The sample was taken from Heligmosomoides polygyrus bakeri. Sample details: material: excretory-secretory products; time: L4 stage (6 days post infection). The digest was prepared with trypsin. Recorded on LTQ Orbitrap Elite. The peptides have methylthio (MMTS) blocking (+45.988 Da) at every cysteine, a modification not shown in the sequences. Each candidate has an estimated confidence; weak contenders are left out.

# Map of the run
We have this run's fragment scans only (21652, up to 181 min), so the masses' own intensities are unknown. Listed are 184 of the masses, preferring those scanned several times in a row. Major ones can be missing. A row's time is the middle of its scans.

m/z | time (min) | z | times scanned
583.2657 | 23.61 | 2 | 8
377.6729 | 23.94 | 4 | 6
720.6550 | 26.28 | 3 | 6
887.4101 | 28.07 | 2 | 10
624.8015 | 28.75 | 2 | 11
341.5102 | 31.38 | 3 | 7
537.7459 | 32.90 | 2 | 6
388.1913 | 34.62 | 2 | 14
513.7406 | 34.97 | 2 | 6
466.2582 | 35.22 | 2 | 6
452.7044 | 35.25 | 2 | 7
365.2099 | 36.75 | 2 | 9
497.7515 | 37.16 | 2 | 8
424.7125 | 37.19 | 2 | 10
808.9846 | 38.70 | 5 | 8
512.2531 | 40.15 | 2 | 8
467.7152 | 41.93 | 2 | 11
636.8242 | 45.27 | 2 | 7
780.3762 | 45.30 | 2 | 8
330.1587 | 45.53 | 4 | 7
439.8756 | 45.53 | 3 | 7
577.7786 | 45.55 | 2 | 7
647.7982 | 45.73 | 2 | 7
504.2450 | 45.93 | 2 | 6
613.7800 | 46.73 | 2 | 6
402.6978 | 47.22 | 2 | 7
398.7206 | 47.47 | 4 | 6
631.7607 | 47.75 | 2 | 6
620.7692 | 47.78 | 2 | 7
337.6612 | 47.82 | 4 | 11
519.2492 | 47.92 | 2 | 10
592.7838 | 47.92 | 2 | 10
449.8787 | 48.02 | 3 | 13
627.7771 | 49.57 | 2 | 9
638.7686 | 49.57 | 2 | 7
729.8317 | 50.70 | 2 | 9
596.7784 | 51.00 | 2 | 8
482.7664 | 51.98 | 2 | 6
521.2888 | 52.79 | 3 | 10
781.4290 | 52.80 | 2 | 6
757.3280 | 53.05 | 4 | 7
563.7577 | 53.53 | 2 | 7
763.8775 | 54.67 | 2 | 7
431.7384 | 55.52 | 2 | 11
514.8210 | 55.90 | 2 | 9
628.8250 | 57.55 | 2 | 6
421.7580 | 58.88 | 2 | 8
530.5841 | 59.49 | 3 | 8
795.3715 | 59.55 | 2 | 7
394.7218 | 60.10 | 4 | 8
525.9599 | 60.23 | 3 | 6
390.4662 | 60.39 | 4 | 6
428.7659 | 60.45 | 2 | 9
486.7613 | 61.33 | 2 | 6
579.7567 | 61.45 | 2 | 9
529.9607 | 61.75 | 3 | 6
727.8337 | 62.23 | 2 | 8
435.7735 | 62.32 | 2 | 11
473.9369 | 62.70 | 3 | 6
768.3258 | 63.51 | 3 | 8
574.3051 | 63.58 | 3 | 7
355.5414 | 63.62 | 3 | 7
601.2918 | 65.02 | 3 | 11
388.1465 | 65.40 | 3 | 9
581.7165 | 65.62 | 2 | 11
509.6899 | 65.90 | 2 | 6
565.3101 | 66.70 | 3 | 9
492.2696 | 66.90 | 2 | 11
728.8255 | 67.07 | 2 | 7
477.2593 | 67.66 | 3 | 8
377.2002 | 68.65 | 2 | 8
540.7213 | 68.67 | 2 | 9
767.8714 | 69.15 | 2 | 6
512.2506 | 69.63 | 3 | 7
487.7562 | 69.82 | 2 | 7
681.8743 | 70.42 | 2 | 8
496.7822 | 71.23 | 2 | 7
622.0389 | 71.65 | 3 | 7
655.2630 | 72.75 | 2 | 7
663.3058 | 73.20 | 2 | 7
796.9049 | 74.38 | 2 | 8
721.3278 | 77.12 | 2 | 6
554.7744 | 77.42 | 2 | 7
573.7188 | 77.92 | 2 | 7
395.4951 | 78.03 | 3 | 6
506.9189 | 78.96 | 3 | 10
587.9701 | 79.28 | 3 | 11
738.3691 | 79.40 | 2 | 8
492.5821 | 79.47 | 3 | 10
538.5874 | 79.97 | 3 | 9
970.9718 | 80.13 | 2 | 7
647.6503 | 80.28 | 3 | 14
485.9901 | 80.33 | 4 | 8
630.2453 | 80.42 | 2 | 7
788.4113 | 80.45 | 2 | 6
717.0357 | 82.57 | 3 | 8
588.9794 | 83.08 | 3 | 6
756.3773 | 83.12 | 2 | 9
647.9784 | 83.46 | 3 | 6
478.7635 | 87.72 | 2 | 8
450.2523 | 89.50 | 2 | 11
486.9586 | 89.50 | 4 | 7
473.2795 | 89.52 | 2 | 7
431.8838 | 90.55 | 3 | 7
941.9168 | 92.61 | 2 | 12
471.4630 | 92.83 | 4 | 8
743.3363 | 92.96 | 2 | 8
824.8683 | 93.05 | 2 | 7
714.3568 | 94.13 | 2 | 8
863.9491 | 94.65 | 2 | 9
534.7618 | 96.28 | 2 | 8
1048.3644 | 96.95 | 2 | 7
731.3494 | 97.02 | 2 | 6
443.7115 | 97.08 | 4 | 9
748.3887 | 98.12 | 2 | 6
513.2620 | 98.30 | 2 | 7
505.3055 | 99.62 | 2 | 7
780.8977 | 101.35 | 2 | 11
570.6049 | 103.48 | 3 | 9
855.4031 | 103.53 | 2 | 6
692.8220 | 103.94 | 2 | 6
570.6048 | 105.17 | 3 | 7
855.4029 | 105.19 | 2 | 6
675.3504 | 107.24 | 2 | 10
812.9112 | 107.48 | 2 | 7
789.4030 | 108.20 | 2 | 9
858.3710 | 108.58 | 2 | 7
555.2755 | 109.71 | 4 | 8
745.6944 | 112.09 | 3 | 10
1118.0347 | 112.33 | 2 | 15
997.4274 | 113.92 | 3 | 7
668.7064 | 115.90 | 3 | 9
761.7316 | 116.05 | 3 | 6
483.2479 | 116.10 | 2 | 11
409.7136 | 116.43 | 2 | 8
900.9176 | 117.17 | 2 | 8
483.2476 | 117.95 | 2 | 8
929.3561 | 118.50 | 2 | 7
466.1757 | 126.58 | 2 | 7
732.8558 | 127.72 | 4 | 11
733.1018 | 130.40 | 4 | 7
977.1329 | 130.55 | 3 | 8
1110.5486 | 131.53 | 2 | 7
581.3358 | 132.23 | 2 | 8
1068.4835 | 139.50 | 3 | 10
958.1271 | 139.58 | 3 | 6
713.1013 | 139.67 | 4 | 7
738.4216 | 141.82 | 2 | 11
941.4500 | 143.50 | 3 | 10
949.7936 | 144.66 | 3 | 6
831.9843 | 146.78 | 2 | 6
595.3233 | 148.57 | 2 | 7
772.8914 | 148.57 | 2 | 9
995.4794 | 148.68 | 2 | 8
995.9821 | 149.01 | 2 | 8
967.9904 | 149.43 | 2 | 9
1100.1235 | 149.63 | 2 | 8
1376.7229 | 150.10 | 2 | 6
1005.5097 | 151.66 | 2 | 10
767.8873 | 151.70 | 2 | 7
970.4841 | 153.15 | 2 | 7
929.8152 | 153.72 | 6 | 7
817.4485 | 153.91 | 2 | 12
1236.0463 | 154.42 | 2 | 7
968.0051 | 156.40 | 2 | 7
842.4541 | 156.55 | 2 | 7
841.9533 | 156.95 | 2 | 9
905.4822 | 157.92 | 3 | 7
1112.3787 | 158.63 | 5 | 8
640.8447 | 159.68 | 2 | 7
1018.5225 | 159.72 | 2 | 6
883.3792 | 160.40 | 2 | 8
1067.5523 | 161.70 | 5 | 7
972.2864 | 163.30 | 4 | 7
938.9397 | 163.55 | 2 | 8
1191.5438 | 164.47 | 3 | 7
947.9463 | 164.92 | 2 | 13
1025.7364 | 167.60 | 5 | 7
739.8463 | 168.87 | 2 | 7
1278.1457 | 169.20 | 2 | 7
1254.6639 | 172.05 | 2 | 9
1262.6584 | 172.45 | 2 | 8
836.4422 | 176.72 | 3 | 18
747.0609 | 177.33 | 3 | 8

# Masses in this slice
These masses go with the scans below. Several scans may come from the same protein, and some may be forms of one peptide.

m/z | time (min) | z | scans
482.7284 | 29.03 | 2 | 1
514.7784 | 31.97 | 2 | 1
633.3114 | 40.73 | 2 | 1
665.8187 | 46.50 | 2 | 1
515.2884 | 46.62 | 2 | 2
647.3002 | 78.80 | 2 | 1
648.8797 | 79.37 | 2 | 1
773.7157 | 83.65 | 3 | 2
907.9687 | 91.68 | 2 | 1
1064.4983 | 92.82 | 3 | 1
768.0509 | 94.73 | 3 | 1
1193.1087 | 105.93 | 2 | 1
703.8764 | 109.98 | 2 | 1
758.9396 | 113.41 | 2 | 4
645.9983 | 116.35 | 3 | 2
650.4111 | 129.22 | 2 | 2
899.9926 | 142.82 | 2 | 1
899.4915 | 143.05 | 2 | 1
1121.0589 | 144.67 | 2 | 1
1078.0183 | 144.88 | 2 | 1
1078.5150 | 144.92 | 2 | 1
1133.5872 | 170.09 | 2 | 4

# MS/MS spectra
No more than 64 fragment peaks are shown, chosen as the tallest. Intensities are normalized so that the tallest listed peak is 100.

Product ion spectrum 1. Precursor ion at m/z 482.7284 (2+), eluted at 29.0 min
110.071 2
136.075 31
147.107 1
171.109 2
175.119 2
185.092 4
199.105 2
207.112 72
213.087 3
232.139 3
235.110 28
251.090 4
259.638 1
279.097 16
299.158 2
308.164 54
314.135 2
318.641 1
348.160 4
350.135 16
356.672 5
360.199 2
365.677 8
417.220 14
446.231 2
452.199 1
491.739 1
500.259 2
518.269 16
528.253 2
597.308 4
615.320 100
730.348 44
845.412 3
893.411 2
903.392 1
Plausible peptides:
1. AYDPTGQGR (confidence 99%)
Protein: Lysozyme-2 (lys-2, G3C8W2)
Peak annotations: 136.075 = immonium Y | 175.119 = y1 | 185.092 = int(DP-28) | 207.112 = a2 | 213.087 = int(DP) | 232.139 = y2 | 235.110 = b2 | 259.638 = y5^2 | 279.097 = int(YD) | 299.158 = y6-18^2 | 308.164 = y6^2 | 314.135 = int(DPT) | 350.135 = b3 | 356.672 = y7-18^2 | 360.199 = y3 | 365.677 = y7^2 | 417.220 = y4 | 500.259 = y5-18 | 518.269 = y5 | 597.308 = y6-18 | 615.320 = y6 | 730.348 = y7 | 893.411 = y8

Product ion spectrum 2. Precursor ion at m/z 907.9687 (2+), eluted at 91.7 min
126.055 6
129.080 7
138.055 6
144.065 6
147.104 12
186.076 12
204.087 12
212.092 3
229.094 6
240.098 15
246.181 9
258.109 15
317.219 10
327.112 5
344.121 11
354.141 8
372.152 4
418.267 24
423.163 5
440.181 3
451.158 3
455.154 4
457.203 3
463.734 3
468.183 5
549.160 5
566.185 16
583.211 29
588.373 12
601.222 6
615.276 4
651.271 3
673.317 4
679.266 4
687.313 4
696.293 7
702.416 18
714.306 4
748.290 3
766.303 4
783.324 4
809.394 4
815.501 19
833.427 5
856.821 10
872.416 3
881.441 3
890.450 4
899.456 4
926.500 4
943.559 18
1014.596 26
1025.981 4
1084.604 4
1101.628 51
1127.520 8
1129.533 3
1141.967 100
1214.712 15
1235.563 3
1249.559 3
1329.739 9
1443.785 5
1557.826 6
Plausible peptides:
1. EQNNDLSAQLNGITAVK (confidence 99%)
Protein: Myosin-3 (HPBE_LOCUS11362, A0A183FTG3)
Peak annotations: 229.094 = int(NN) | 240.098 = b2-18 | 246.181 = y2 | 258.109 = b2 | 317.219 = y3 | 344.121 = int(NND) | 354.141 = b3-18 | 372.152 = b3 | 418.267 = y4 | 457.203 = int(NNDL) | 468.183 = b4-18 | 583.211 = b5-18 | 588.373 = y6 | 601.222 = b5 | 696.293 = b6-18 | 702.416 = y7 | 714.306 = b6 | 783.324 = b7-18 | 815.501 = y8 | 899.456 = precursor-17^2 | 943.559 = y9 | 1014.596 = y10 | 1084.604 = y11-17 | 1101.628 = y11 | 1214.712 = y12 | 1329.739 = y13 | 1443.785 = y14 | 1557.826 = y15

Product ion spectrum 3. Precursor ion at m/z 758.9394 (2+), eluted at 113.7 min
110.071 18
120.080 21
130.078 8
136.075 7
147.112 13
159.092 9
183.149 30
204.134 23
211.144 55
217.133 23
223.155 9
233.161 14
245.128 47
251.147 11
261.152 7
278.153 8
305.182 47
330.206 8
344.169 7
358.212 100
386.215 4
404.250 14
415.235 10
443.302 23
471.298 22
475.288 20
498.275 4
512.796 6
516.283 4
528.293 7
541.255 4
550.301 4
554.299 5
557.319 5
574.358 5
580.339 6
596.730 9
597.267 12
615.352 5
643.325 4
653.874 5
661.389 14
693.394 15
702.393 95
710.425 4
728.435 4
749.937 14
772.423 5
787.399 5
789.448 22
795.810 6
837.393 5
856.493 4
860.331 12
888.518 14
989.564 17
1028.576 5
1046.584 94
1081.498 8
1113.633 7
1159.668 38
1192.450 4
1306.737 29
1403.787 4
Plausible peptides: none found

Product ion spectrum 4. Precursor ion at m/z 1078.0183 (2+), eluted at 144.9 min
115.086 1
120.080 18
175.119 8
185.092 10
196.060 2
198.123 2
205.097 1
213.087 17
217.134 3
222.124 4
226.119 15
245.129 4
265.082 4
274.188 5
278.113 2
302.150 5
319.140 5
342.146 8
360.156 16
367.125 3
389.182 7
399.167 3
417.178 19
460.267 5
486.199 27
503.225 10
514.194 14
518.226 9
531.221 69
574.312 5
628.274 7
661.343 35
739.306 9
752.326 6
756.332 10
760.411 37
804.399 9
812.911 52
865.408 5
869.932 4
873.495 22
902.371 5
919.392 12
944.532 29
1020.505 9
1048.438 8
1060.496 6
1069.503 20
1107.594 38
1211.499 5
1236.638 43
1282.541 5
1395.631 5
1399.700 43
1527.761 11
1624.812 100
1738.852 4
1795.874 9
Plausible peptides:
1. DPFGNPQYEYAIVSNWVR (confidence 99%)
Protein: Lipocln_cytosolic_FA-bd_dom domain-containing protein (HPBE_LOCUS17158, A0A183G655)
Peak annotations: 120.080 = immonium F | 175.119 = y1 | 185.092 = a2 | 198.123 = int(PQ-28) | 205.097 = int(FG) | 213.087 = b2 | 217.134 = int(PF-28) | 226.119 = int(PQ) | 245.129 = int(PF) | 274.188 = y2 | 302.150 = int(PFG) | 319.140 = int(FGN) | 342.146 = b3-18 | 360.156 = b3 | 389.182 = a4 | 399.167 = b4-18 | 417.178 = b4 | 460.267 = y3 | 503.225 = a5 | 514.194 = b5-17 | 518.226 = int(PQYE) | 531.221 = b5 | 574.312 = y4 | 628.274 = b6 | 661.343 = y5 | 739.306 = b7-17 | 752.326 = int(PQYEYA) | 756.332 = b7 | 760.411 = y6 | 804.399 = y13-17^2 | 812.911 = y13^2 | 869.932 = y14^2 | 873.495 = y7 | 902.371 = b8-17 | 919.392 = b8 | 944.532 = y8 | 1020.505 = y17^2 | 1048.438 = b9 | 1069.503 = precursor-17^2 | 1107.594 = y9 | 1211.499 = b10 | 1236.638 = y10 | 1282.541 = b11 | 1395.631 = b12 | 1399.700 = y11 | 1527.761 = y12 | 1624.812 = y13 | 1738.852 = y14 | 1795.874 = y15

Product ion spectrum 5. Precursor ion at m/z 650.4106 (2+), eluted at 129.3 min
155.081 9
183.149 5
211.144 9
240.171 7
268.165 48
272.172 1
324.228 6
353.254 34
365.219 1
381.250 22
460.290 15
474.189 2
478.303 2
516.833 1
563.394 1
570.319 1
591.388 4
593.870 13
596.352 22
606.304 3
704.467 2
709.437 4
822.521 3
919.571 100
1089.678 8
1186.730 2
Plausible peptides:
1. IPGIPLLPGGIPR (confidence 99%)
Protein: Lipocln_cytosolic_FA-bd_dom domain-containing protein (HPBE_LOCUS17158, A0A183G655)
Peak annotations: 155.081 = int(PG) | 183.149 = a2 | 211.144 = b2 | 240.171 = a3 | 268.165 = b3 | 272.172 = y2 | 324.228 = int(IPL) | 353.254 = a4 | 365.219 = int(PGIP) | 381.250 = b4 | 460.290 = y9^2 | 478.303 = b5 | 516.833 = y10^2 | 563.394 = a6 | 591.388 = b6 | 593.870 = y12^2 | 596.352 = y6 | 704.467 = b7 | 709.437 = y7 | 822.521 = y8 | 919.571 = y9 | 1089.678 = y11 | 1186.730 = y12

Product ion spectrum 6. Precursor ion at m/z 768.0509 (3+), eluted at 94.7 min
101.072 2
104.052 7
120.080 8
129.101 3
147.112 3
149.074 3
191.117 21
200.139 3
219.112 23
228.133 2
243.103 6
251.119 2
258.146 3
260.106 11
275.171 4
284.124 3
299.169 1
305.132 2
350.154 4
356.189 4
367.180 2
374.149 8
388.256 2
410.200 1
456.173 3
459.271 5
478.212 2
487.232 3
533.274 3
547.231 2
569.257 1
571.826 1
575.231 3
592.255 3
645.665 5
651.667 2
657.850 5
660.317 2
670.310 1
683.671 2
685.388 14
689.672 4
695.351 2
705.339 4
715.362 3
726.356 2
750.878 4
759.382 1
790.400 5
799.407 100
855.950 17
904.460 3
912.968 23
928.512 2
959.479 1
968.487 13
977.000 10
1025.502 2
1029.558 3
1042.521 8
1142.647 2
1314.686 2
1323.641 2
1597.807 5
Plausible peptides:
1. AFMQNLPADGDLTKDPEALQK (confidence 99%)
Protein: TipAS domain-containing protein (HPBE_LOCUS325, A0A3P7U868)
Peak annotations: 101.072 = immonium Q | 104.052 = immonium M | 120.080 = immonium F | 129.101 = y1-18 | 147.112 = y1 | 191.117 = a2 | 200.139 = int(NL-28) | 219.112 = b2 | 228.133 = int(NL) | 258.146 = y2-17 | 260.106 = int(MQ) | 275.171 = y2 | 284.124 = int(PAD) | 350.154 = b3 | 374.149 = int(MQN) | 388.256 = y3 | 456.173 = int(PADGD) | 478.212 = b4 | 487.232 = int(MQNL) | 569.257 = int(PADGDL) | 571.826 = y10^2 | 575.231 = b5-17 | 592.255 = b5 | 651.667 = y18^3 | 657.850 = y12^2 | 685.388 = y6 | 695.351 = y19^3 | 705.339 = b6 | 715.362 = y13^2 | 750.878 = y14^2 | 790.400 = y15-18^2 | 799.407 = y15^2 | 855.950 = y16^2 | 904.460 = y17-17^2 | 912.968 = y17^2 | 928.512 = y8 | 968.487 = y18-17^2 | 977.000 = y18^2 | 1029.558 = y9 | 1042.521 = y19^2 | 1142.647 = y10 | 1314.686 = y12 | 1597.807 = y15

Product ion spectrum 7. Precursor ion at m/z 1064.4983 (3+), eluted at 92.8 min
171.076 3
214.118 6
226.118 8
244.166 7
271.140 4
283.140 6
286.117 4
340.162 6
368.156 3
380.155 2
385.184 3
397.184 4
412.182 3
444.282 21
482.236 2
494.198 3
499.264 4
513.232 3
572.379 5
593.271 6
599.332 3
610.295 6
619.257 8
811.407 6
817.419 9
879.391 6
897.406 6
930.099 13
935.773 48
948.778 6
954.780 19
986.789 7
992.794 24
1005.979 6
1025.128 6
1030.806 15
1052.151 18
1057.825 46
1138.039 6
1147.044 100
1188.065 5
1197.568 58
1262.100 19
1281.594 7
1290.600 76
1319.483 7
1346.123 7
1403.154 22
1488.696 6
Plausible peptides:
1. VNGGGPQGETPANFDDYHAFGHWYKPTVK as its M+2 isotope (confidence 90%)
Protein: Lysozyme-2 (lys-2, G3C8W2)
Peak annotations: 214.118 = b2 | 226.118 = int(PQ) | 271.140 = b3 | 283.140 = int(GPQ) | 286.117 = int(NGGG) | 340.162 = int(GGPQ) | 368.156 = b5-17 | 385.184 = b5 | 412.182 = int(PQGE) | 444.282 = y4 | 482.236 = b6 | 513.232 = int(PQGET) | 572.379 = y5 | 593.271 = b7-17 | 610.295 = b7 | 817.419 = y13^2 | 879.391 = b10-18 | 897.406 = b10 | 992.794 = y27^3 | 1005.979 = y16^2 | 1030.806 = y28^3 | 1057.825 = precursor-18^3 | 1138.039 = y19-18^2 | 1147.044 = y19^2 | 1197.568 = y20^2 | 1262.100 = y21^2 | 1281.594 = y22-18^2 | 1290.600 = y22^2 | 1346.123 = y23-17^2 | 1403.154 = y24^2 | 1488.696 = y27^2

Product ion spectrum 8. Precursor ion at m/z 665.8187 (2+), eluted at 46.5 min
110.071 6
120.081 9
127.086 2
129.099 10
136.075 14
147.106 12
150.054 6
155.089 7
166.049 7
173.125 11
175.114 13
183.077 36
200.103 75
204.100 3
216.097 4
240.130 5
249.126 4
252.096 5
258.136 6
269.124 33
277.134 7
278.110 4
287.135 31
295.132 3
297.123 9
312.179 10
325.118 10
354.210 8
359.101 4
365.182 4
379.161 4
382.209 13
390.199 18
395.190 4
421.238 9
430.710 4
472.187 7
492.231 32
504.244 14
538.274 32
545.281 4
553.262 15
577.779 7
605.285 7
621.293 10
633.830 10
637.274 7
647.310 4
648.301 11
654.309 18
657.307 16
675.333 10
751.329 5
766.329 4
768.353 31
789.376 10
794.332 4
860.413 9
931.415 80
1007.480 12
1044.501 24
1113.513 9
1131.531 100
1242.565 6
Plausible peptides:
1. AQSIYNTYNEK (confidence 99%)
Protein: TipAS domain-containing protein (HPBE_LOCUS325, A0A3P7U868)
Peak annotations: 136.075 = immonium Y | 183.077 = b2-17 | 200.103 = b2 | 216.097 = int(QS) | 269.124 = b3-18 | 287.135 = b3 | 379.161 = int(YNT) | 382.209 = b4-18 | 390.199 = y3 | 553.262 = y4 | 621.293 = y10-18^2 | 654.309 = y5 | 657.307 = precursor-17^2 | 751.329 = y6-17 | 768.353 = y6 | 931.415 = y7 | 1044.501 = y8 | 1113.513 = y9-18 | 1131.531 = y9 | 1242.565 = y10-17

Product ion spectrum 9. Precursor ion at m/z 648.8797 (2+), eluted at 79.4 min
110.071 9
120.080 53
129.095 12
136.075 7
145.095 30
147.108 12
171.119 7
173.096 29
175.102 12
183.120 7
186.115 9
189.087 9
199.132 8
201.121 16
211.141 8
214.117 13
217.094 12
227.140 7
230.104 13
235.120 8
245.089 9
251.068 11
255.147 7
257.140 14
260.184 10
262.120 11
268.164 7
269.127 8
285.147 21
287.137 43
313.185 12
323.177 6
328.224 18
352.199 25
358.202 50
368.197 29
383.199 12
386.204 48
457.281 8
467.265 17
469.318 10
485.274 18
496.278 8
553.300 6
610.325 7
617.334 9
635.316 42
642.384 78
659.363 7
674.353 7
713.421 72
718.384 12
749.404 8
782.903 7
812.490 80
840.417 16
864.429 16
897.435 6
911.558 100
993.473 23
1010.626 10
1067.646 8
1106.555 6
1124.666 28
Plausible peptides:
1. TAGGVVVAPGEVIK (confidence 99%)
Protein: Ig-like domain-containing protein (HPBE_LOCUS9736, A0A3P8CAZ9)
Peak annotations: 145.095 = a2 | 214.117 = int(GGV) | 268.164 = int(VAP) | 269.127 = b4-18 | 287.137 = b4 | 313.185 = int(GGVV) | 368.197 = b5-18 | 386.204 = b5 | 457.281 = a6 | 467.265 = b6-18 | 485.274 = b6 | 496.278 = int(PGEVI) | 642.384 = y6 | 713.421 = y7 | 812.490 = y8 | 911.558 = y9 | 1010.626 = y10 | 1067.646 = y11 | 1124.666 = y12

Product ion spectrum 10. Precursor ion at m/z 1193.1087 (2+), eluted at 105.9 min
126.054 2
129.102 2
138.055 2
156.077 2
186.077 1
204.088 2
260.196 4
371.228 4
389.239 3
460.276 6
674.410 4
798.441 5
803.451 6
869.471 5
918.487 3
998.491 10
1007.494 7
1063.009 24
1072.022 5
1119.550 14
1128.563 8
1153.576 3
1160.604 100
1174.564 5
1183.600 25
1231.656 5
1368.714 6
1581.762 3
Plausible peptides:
1. KLEGELQAM[Oxidation]HAELDETLAELK as its M+1 isotope (confidence 98%)
Protein: Myosin-3 (HPBE_LOCUS11362, A0A183FTG3)
Peak annotations: 129.102 = y1-18 | 260.196 = y2 | 371.228 = b3 | 389.239 = y3 | 460.276 = y4 | 674.410 = y6 | 798.441 = b7 | 803.451 = y7 | 869.471 = b8 | 918.487 = y8 | 998.491 = b18^2 | 1007.494 = y18^2 | 1063.009 = b19^2 | 1072.022 = y19^2 | 1119.550 = b20^2 | 1128.563 = y20^2 | 1153.576 = b10 | 1160.604 = y10 | 1183.600 = precursor-18^2 | 1231.656 = y11 | 1368.714 = y12 | 1581.762 = b14

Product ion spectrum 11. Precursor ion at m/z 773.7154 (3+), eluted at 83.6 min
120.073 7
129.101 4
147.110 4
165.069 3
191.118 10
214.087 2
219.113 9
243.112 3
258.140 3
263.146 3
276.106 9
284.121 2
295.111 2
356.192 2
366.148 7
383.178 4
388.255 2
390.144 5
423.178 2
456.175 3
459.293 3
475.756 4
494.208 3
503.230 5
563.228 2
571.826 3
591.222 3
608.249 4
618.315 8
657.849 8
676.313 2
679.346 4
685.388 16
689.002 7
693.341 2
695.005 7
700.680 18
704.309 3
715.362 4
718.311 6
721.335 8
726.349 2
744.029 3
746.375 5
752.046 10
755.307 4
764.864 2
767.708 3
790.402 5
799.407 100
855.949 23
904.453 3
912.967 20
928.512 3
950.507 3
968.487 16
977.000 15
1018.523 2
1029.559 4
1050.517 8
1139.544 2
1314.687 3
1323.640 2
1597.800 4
Plausible peptides:
1. AFM[Oxidation]QNLPADGDLTKDPEALQK as its M+1 isotope (confidence 99%)
Protein: TipAS domain-containing protein (HPBE_LOCUS325, A0A3P7U868)
Peak annotations: 129.101 = y1-18 | 191.118 = a2 | 219.113 = b2 | 295.111 = int(FM[Oxidation]) | 356.192 = int(QNL) | 366.148 = b3 | 388.255 = y3 | 390.144 = int(M[Oxidation]QN) | 456.175 = int(PADGD) | 459.293 = y4 | 494.208 = b4 | 503.230 = int(M[Oxidation]QNL) | 571.826 = y10^2 | 591.222 = b5-17 | 608.249 = b5 | 657.849 = y12^2 | 685.388 = y6 | 693.341 = a6 | 700.680 = y19^3 | 704.309 = b6-17 | 715.362 = y13^2 | 721.335 = b6 | 752.046 = precursor-64^3 | 767.708 = precursor-17^3 | 790.402 = y15-18^2 | 799.407 = y15^2 | 855.949 = y16^2 | 904.453 = y17-17^2 | 912.967 = y17^2 | 928.512 = y8 | 968.487 = y18-17^2 | 977.000 = y18^2 | 1018.523 = y19-64^2 | 1029.559 = y9 | 1050.517 = y19^2 | 1314.687 = y12 | 1597.800 = y15

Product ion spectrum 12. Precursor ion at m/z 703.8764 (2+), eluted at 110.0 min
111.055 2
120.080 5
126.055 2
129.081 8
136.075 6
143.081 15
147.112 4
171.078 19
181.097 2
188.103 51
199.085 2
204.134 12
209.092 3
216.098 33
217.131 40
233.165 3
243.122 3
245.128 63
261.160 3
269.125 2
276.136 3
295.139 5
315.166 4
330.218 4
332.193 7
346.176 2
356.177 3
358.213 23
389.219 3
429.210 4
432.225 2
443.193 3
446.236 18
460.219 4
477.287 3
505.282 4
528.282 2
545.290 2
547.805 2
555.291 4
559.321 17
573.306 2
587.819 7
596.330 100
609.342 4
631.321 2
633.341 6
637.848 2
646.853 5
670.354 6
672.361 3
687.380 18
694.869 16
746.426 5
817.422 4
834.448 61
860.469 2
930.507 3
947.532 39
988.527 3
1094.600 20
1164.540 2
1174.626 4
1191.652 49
Plausible peptides:
1. NTPFIFQLNQGK (confidence 99%)
Protein: peptidylprolyl isomerase (HPBE_LOCUS598, A0A183F358)
Peak annotations: 120.080 = immonium F | 147.112 = y1 | 188.103 = a2 | 204.134 = y2 | 216.098 = b2 | 233.165 = int(FI-28) | 245.128 = int(PF) | 261.160 = int(FI) | 276.136 = int(FQ) | 295.139 = b3-18 | 315.166 = y3-17 | 332.193 = y3 | 346.176 = int(TPF) | 358.213 = int(PFI) | 389.219 = int(IFQ) | 429.210 = y4-17 | 432.225 = a4 | 443.193 = b4-17 | 446.236 = y4 | 460.219 = b4 | 505.282 = int(PFIF) | 547.805 = y9^2 | 555.291 = b5-18 | 559.321 = y5 | 573.306 = b5 | 587.819 = y10-17^2 | 596.330 = y10^2 | 633.341 = int(PFIFQ) | 637.848 = y11-18^2 | 646.853 = y11^2 | 670.354 = y6-17 | 687.380 = y6 | 694.869 = precursor-18^2 | 746.426 = int(PFIFQL) | 817.422 = y7-17 | 834.448 = y7 | 930.507 = y8-17 | 947.532 = y8 | 1094.600 = y9 | 1174.626 = y10-17 | 1191.652 = y10

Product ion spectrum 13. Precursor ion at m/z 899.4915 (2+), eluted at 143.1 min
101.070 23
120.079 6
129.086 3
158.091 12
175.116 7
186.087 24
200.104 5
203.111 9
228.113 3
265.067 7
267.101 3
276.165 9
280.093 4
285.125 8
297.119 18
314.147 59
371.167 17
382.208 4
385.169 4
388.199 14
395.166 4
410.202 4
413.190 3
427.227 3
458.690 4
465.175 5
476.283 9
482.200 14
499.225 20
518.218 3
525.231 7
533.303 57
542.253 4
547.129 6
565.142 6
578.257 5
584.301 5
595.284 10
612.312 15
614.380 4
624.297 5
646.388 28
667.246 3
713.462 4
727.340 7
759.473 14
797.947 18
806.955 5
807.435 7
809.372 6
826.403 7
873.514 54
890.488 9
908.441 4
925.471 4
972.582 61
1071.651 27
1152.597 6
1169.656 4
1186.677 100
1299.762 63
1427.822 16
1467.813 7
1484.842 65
Plausible peptides:
1. NAQGQIDVVNLIGSITR (confidence 99%)
Protein: Lipocln_cytosolic_FA-bd_dom domain-containing protein (HPBE_LOCUS17158, A0A183G655)
Peak annotations: 101.070 = immonium Q | 158.091 = a2 | 175.116 = y1 | 186.087 = b2 | 200.104 = int(AQ) | 276.165 = y2 | 297.119 = b3-17 | 314.147 = b3 | 371.167 = b4 | 427.227 = int(QGQI) | 476.283 = y4 | 482.200 = b5-17 | 499.225 = b5 | 533.303 = y5 | 595.284 = b6-17 | 612.312 = b6 | 646.388 = y6 | 727.340 = b7 | 759.473 = y7 | 797.947 = y15-18^2 | 806.955 = y15^2 | 809.372 = b8-17 | 826.403 = b8 | 873.514 = y8 | 890.488 = precursor-18^2 | 908.441 = b9-17 | 925.471 = b9 | 972.582 = y9 | 1071.651 = y10 | 1152.597 = b11 | 1169.656 = y11-17 | 1186.677 = y11 | 1299.762 = y12 | 1427.822 = y13 | 1467.813 = y14-17 | 1484.842 = y14

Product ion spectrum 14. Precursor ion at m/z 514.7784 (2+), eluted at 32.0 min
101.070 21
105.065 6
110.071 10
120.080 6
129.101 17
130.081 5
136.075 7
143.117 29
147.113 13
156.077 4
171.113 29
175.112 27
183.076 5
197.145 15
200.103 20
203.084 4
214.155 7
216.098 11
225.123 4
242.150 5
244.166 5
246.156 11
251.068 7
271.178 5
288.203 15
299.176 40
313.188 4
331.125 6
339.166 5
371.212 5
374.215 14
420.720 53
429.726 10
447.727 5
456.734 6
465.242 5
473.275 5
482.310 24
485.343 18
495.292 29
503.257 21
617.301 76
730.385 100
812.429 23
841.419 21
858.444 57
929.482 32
Plausible peptides:
1. VAQLNEQAR (confidence 99%)
Protein: TipAS domain-containing protein (HPBE_LOCUS325, A0A3P7U868)
Peak annotations: 101.070 = immonium Q | 143.117 = a2 | 171.113 = b2 | 200.103 = int(AQ) | 214.155 = int(QL-28) | 242.150 = int(QL) | 246.156 = y2 | 271.178 = a3 | 313.188 = int(AQL) | 374.215 = y3 | 420.720 = y7-18^2 | 429.726 = y7^2 | 456.734 = y8-17^2 | 465.242 = y8^2 | 503.257 = y4 | 617.301 = y5 | 730.385 = y6 | 841.419 = y7-17 | 858.444 = y7 | 929.482 = y8

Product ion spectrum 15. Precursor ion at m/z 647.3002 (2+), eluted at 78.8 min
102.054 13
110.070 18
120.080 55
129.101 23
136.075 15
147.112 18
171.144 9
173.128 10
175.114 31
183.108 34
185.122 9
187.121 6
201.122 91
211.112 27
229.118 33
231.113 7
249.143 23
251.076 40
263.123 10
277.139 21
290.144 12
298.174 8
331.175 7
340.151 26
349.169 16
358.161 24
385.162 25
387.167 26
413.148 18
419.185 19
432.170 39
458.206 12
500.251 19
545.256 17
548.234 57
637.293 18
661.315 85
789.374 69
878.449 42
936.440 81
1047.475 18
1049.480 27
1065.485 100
Plausible peptides:
1. EVEFQLEEDR (confidence 99%)
Protein: Myosin-3 (HPBE_LOCUS11362, A0A183FTG3)
Peak annotations: 102.054 = a1 | 120.080 = immonium F | 201.122 = a2 | 229.118 = b2 | 290.144 = y2 | 340.151 = b3-18 | 358.161 = b3 | 419.185 = y3 | 548.234 = y4 | 661.315 = y5 | 789.374 = y6 | 936.440 = y7 | 1047.475 = y8-18 | 1065.485 = y8

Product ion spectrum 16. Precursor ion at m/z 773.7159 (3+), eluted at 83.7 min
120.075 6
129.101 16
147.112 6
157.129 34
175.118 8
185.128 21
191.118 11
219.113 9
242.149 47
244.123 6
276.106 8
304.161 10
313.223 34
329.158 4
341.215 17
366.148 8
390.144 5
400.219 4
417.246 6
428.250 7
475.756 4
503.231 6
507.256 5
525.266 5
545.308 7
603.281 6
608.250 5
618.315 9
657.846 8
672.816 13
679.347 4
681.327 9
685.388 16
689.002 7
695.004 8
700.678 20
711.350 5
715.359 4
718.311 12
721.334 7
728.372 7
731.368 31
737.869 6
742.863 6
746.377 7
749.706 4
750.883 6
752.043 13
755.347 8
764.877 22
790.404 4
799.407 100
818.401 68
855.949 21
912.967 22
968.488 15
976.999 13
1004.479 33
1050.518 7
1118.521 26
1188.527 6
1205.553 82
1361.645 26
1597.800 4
Plausible peptides:
1. AFM[Oxidation]QNLPADGDLTKDPEALQK as its M+1 isotope (confidence 99%)
Protein: TipAS domain-containing protein (HPBE_LOCUS325, A0A3P7U868)
Peak annotations: 129.101 = y1-18 | 147.112 = y1 | 191.118 = a2 | 219.113 = b2 | 366.148 = b3 | 390.144 = int(M[Oxidation]QN) | 503.231 = int(M[Oxidation]QNL) | 608.250 = b5 | 657.846 = y12^2 | 685.388 = y6 | 700.678 = y19^3 | 715.359 = y13^2 | 721.334 = b6 | 749.706 = y20^3 | 750.883 = y14^2 | 790.404 = y15-18^2 | 799.407 = y15^2 | 855.949 = y16^2 | 912.967 = y17^2 | 968.488 = y18-17^2 | 976.999 = y18^2 | 1050.518 = y19^2 | 1597.800 = y15

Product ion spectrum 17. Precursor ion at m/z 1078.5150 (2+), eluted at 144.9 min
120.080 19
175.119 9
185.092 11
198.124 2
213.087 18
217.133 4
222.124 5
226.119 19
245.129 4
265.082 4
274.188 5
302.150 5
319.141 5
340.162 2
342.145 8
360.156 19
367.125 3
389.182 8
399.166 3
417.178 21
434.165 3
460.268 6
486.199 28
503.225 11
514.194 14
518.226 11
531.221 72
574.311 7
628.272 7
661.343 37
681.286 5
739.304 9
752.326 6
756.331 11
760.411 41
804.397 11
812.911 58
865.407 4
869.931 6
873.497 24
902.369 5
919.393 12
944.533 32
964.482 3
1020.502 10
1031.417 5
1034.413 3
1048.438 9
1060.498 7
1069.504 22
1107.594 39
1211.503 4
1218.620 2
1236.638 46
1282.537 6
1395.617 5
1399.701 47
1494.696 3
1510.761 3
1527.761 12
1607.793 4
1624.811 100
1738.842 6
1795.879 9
Plausible peptides:
1. DPFGNPQYEYAIVSNWVR as its M+1 isotope (confidence 99%)
Protein: Lipocln_cytosolic_FA-bd_dom domain-containing protein (HPBE_LOCUS17158, A0A183G655)
Peak annotations: 120.080 = immonium F | 175.119 = y1 | 185.092 = a2 | 198.124 = int(PQ-28) | 213.087 = b2 | 217.133 = int(PF-28) | 226.119 = int(PQ) | 245.129 = int(PF) | 274.188 = y2 | 302.150 = int(PFG) | 319.141 = int(FGN) | 340.162 = int(NPQ) | 342.145 = b3-18 | 360.156 = b3 | 389.182 = a4 | 399.166 = b4-18 | 417.178 = b4 | 460.268 = y3 | 503.225 = a5 | 514.194 = b5-17 | 518.226 = int(PQYE) | 531.221 = b5 | 574.311 = y4 | 628.272 = b6 | 661.343 = y5 | 681.286 = int(PQYEY) | 739.304 = b7-17 | 752.326 = int(PQYEYA) | 756.331 = b7 | 760.411 = y6 | 804.397 = y13-17^2 | 812.911 = y13^2 | 869.931 = y14^2 | 873.497 = y7 | 902.369 = b8-17 | 919.393 = b8 | 944.533 = y8 | 1020.502 = y17^2 | 1031.417 = b9-17 | 1048.438 = b9 | 1069.504 = precursor-17^2 | 1107.594 = y9 | 1211.503 = b10 | 1218.620 = y10-18 | 1236.638 = y10 | 1282.537 = b11 | 1395.617 = b12 | 1399.701 = y11 | 1494.696 = b13 | 1527.761 = y12 | 1607.793 = y13-17 | 1624.811 = y13 | 1738.842 = y14 | 1795.879 = y15

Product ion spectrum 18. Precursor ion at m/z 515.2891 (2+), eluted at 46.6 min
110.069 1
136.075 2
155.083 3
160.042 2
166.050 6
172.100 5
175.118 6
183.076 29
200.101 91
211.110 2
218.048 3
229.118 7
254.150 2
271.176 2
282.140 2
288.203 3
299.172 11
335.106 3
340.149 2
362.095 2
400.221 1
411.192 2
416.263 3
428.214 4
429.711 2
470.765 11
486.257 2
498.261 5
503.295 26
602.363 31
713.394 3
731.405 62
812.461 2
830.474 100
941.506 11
Plausible peptides:
1. AQVEVSQIR (confidence 99%)
Protein: Myosin-3 (HPBE_LOCUS11362, A0A183FTG3)
Peak annotations: 175.118 = y1 | 183.076 = b2-17 | 200.101 = b2 | 211.110 = int(VE-18) | 229.118 = int(VE) | 271.176 = a3 | 288.203 = y2 | 299.172 = b3 | 400.221 = a4 | 411.192 = b4-17 | 416.263 = y3 | 428.214 = b4 | 470.765 = y8-18^2 | 503.295 = y4 | 602.363 = y5 | 713.394 = y6-18 | 731.405 = y6 | 812.461 = y7-18 | 830.474 = y7 | 941.506 = y8-17

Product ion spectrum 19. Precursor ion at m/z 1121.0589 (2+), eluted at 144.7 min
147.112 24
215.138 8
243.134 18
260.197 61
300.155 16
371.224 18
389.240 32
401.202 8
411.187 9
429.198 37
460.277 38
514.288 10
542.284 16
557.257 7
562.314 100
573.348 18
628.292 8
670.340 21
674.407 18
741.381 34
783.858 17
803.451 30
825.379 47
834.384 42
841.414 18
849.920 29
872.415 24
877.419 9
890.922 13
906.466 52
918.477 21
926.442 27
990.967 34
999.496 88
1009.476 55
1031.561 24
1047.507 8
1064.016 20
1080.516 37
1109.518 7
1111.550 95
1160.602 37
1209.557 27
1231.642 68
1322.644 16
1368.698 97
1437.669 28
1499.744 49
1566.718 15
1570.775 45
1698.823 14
Plausible peptides:
1. LEGELQAMHAELDETLAELK as its M+1 isotope (confidence 99%)
Protein: Myosin-3 (HPBE_LOCUS11362, A0A183FTG3)
Peak annotations: 147.112 = y1 | 215.138 = a2 | 243.134 = b2 | 260.197 = y2 | 300.155 = b3 | 371.224 = y3-18 | 389.240 = y3 | 401.202 = a4 | 411.187 = b4-18 | 429.198 = b4 | 460.277 = y4 | 514.288 = a5 | 542.284 = b5 | 670.340 = b6 | 674.407 = y6 | 741.381 = b7 | 783.858 = b14^2 | 803.451 = y7 | 825.379 = b15-18^2 | 834.384 = b15^2 | 841.414 = y15-17^2 | 849.920 = y15^2 | 872.415 = b8 | 890.922 = b16^2 | 906.466 = y16^2 | 918.477 = y8 | 926.442 = b17^2 | 990.967 = b18^2 | 999.496 = y18^2 | 1009.476 = b9 | 1031.561 = y9 | 1047.507 = b19^2 | 1064.016 = y19^2 | 1080.516 = b10 | 1111.550 = precursor-18^2 | 1160.602 = y10 | 1209.557 = b11 | 1231.642 = y11 | 1322.644 = b12 | 1368.698 = y12 | 1437.669 = b13 | 1499.744 = y13 | 1566.718 = b14 | 1570.775 = y14 | 1698.823 = y15

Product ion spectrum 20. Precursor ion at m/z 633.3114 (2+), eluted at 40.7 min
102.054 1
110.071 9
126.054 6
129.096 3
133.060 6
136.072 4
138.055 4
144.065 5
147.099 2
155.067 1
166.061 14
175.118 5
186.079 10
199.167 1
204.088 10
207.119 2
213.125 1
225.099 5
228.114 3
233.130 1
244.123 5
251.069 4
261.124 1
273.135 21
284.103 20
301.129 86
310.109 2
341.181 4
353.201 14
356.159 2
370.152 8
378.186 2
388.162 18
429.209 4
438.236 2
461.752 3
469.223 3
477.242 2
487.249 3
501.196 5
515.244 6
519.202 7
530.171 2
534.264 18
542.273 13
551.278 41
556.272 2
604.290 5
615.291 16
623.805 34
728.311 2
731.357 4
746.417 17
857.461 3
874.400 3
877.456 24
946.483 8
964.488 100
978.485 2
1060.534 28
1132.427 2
Plausible peptides:
1. YHSMIVGSSQR as its M+1 isotope (confidence 99%)
Protein: Rab3 GTPase-activating protein catalytic subunit (HPBE_LOCUS22078, A0A183GHN0)
Peak annotations: 110.071 = immonium H | 175.118 = y1 | 225.099 = int(HS) | 273.135 = a2 | 301.129 = b2 | 370.152 = b3-18 | 388.162 = b3 | 469.223 = int(HSMI) | 477.242 = y4 | 501.196 = b4-18 | 519.202 = b4 | 534.264 = y5 | 542.273 = y10-18^2 | 551.278 = y10^2 | 623.805 = precursor-18^2 | 731.357 = b6 | 746.417 = y7 | 877.456 = y8 | 946.483 = y9-18 | 964.488 = y9

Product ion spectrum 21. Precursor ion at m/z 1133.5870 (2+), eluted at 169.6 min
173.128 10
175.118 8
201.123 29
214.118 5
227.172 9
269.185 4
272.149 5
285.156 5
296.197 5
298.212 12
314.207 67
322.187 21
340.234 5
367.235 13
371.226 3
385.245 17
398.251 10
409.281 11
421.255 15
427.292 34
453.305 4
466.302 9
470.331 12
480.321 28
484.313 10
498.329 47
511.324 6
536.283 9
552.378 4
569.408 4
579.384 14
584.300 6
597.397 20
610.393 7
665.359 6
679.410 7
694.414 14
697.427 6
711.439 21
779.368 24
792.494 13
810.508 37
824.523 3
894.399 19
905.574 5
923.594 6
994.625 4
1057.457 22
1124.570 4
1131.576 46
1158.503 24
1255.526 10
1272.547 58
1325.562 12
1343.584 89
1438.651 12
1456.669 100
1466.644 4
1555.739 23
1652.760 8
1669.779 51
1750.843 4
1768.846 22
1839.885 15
Plausible peptides: unknown

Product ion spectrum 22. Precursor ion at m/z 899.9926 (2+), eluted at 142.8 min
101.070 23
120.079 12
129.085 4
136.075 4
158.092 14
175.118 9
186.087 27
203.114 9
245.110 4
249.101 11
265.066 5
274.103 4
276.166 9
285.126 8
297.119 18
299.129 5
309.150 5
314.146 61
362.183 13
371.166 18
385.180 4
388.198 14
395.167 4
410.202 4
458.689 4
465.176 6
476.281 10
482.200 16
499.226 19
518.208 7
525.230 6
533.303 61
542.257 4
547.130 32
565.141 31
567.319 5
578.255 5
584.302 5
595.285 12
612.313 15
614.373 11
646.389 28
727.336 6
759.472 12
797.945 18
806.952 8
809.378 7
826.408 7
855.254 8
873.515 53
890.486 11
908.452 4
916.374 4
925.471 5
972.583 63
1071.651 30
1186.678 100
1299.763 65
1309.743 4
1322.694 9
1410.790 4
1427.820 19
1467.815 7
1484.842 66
Plausible peptides:
1. NAQGQIDVVNLIGSITR as its M+1 isotope (confidence 99%)
Protein: Lipocln_cytosolic_FA-bd_dom domain-containing protein (HPBE_LOCUS17158, A0A183G655)
Peak annotations: 101.070 = immonium Q | 158.092 = a2 | 175.118 = y1 | 186.087 = b2 | 276.166 = y2 | 297.119 = b3-17 | 314.146 = b3 | 371.166 = b4 | 385.180 = int(AQGQ) | 476.281 = y4 | 482.200 = b5-17 | 499.226 = b5 | 533.303 = y5 | 595.285 = b6-17 | 612.313 = b6 | 646.389 = y6 | 727.336 = b7 | 759.472 = y7 | 797.945 = y15-18^2 | 806.952 = y15^2 | 809.378 = b8-17 | 826.408 = b8 | 873.515 = y8 | 890.486 = precursor-18^2 | 908.452 = b9-17 | 925.471 = b9 | 972.583 = y9 | 1071.651 = y10 | 1186.678 = y11 | 1299.763 = y12 | 1322.694 = b13 | 1410.790 = y13-17 | 1427.820 = y13 | 1467.815 = y14-17 | 1484.842 = y14

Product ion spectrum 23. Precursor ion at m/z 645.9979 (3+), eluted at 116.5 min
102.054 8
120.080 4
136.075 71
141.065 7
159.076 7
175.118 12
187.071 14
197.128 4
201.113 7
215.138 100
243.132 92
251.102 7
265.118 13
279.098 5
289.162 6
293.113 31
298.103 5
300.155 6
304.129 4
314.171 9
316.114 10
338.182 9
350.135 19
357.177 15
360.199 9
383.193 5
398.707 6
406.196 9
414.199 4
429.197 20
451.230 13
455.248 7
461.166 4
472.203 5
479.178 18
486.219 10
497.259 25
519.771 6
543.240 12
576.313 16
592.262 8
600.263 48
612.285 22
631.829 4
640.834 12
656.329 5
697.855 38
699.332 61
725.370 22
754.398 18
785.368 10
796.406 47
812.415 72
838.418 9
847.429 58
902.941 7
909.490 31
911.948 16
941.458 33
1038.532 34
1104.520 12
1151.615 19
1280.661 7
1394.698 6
Plausible peptides:
1. LEADINELEIALDHANR (confidence 99%)
Protein: Myosin-3 (HPBE_LOCUS11362, A0A183FTG3)
Peak annotations: 102.054 = immonium E | 159.076 = int(AD-28) | 175.118 = y1 | 187.071 = int(AD) | 215.138 = a2 | 243.132 = b2 | 289.162 = y2 | 298.103 = int(EAD-18) | 300.155 = int(ADI) | 314.171 = b3 | 316.114 = int(EAD) | 357.177 = int(INE) | 360.199 = y3 | 398.707 = y7^2 | 414.199 = int(ADIN) | 429.197 = b4 | 455.248 = y8^2 | 472.203 = int(DINE) | 486.219 = int(NELE) | 497.259 = y4 | 519.771 = y9^2 | 576.313 = y10^2 | 612.285 = y5 | 631.829 = y11-18^2 | 640.834 = y11^2 | 656.329 = b6 | 697.855 = y12^2 | 725.370 = y6 | 754.398 = y13^2 | 785.368 = b7 | 796.406 = y7 | 838.418 = y15-18^2 | 847.429 = y15^2 | 902.941 = y16-18^2 | 909.490 = y8 | 911.948 = y16^2 | 1038.532 = y9 | 1151.615 = y10 | 1280.661 = y11 | 1394.698 = y12

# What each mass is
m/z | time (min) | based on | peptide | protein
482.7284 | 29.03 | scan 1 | AYDPTGQGR | lys-2
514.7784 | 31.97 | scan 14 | VAQLNEQAR | TipAS domain-containing protein (A0A3P7U868)
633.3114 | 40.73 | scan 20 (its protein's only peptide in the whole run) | YHSMIVGSSQR as its M+1 isotope | Rab3 GTPase-activating protein catalytic subunit (A0A183GHN0) (rests on one peptide)
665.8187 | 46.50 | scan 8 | AQSIYNTYNEK | TipAS domain-containing protein (A0A3P7U868)
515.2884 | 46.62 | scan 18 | AQVEVSQIR | Myosin-3 (A0A183FTG3)
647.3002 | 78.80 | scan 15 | EVEFQLEEDR | Myosin-3 (A0A183FTG3)
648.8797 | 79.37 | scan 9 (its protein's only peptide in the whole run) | TAGGVVVAPGEVIK | Ig-like domain-containing protein (A0A3P8CAZ9) (rests on one peptide)
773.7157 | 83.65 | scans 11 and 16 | AFM[Oxidation]QNLPADGDLTKDPEALQK as its M+1 isotope | TipAS domain-containing protein (A0A3P7U868)
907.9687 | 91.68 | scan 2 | EQNNDLSAQLNGITAVK | Myosin-3 (A0A183FTG3)
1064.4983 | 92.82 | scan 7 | VNGGGPQGETPANFDDYHAFGHWYKPTVK as its M+2 isotope | lys-2
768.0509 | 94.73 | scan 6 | AFMQNLPADGDLTKDPEALQK | TipAS domain-containing protein (A0A3P7U868)
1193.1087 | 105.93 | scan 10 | KLEGELQAM[Oxidation]HAELDETLAELK as its M+1 isotope | Myosin-3 (A0A183FTG3)
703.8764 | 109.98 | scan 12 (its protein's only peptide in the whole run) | NTPFIFQLNQGK | peptidylprolyl isomerase (A0A183F358) (rests on one peptide)
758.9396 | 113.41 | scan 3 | not assigned | -
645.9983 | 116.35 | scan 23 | LEADINELEIALDHANR | Myosin-3 (A0A183FTG3)
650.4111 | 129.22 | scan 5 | IPGIPLLPGGIPR | Lipocln_cytosolic_FA-bd_dom domain-containing protein (A0A183G655)
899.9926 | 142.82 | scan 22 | NAQGQIDVVNLIGSITR as its M+1 isotope | Lipocln_cytosolic_FA-bd_dom domain-containing protein (A0A183G655)
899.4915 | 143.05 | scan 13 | NAQGQIDVVNLIGSITR | Lipocln_cytosolic_FA-bd_dom domain-containing protein (A0A183G655)
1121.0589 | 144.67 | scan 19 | LEGELQAMHAELDETLAELK as its M+1 isotope | Myosin-3 (A0A183FTG3)
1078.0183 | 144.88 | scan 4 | DPFGNPQYEYAIVSNWVR | Lipocln_cytosolic_FA-bd_dom domain-containing protein (A0A183G655)
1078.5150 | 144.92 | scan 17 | DPFGNPQYEYAIVSNWVR as its M+1 isotope | Lipocln_cytosolic_FA-bd_dom domain-containing protein (A0A183G655)
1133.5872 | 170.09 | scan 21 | not assigned | -

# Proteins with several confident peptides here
- Scans 1 and 7: 2 peptides of Lysozyme-2 (lys-2, G3C8W2). These scans cover residues 58-66 and 183-211 of its 268 residues.
- Scans 2, 10, 15, 18, 19 and 23: 6 peptides of Myosin-3 (HPBE_LOCUS11362, A0A183FTG3). These scans cover residues 1620-1628, 1677-1693, 1770-1786, 1788-1808 and 1908-1917 of its 2017 residues.
- Scans 4, 5, 13, 17 and 22: 3 peptides of Lipocln_cytosolic_FA-bd_dom domain-containing protein (HPBE_LOCUS17158, A0A183G655). These scans cover residues 323-352 and 484-501 of its 562 residues.
- Scans 6, 8, 11, 14 and 16: 3 peptides of TipAS domain-containing protein (HPBE_LOCUS325, A0A3P7U868). These scans cover residues 63-82 and 152-172 of its 188 residues.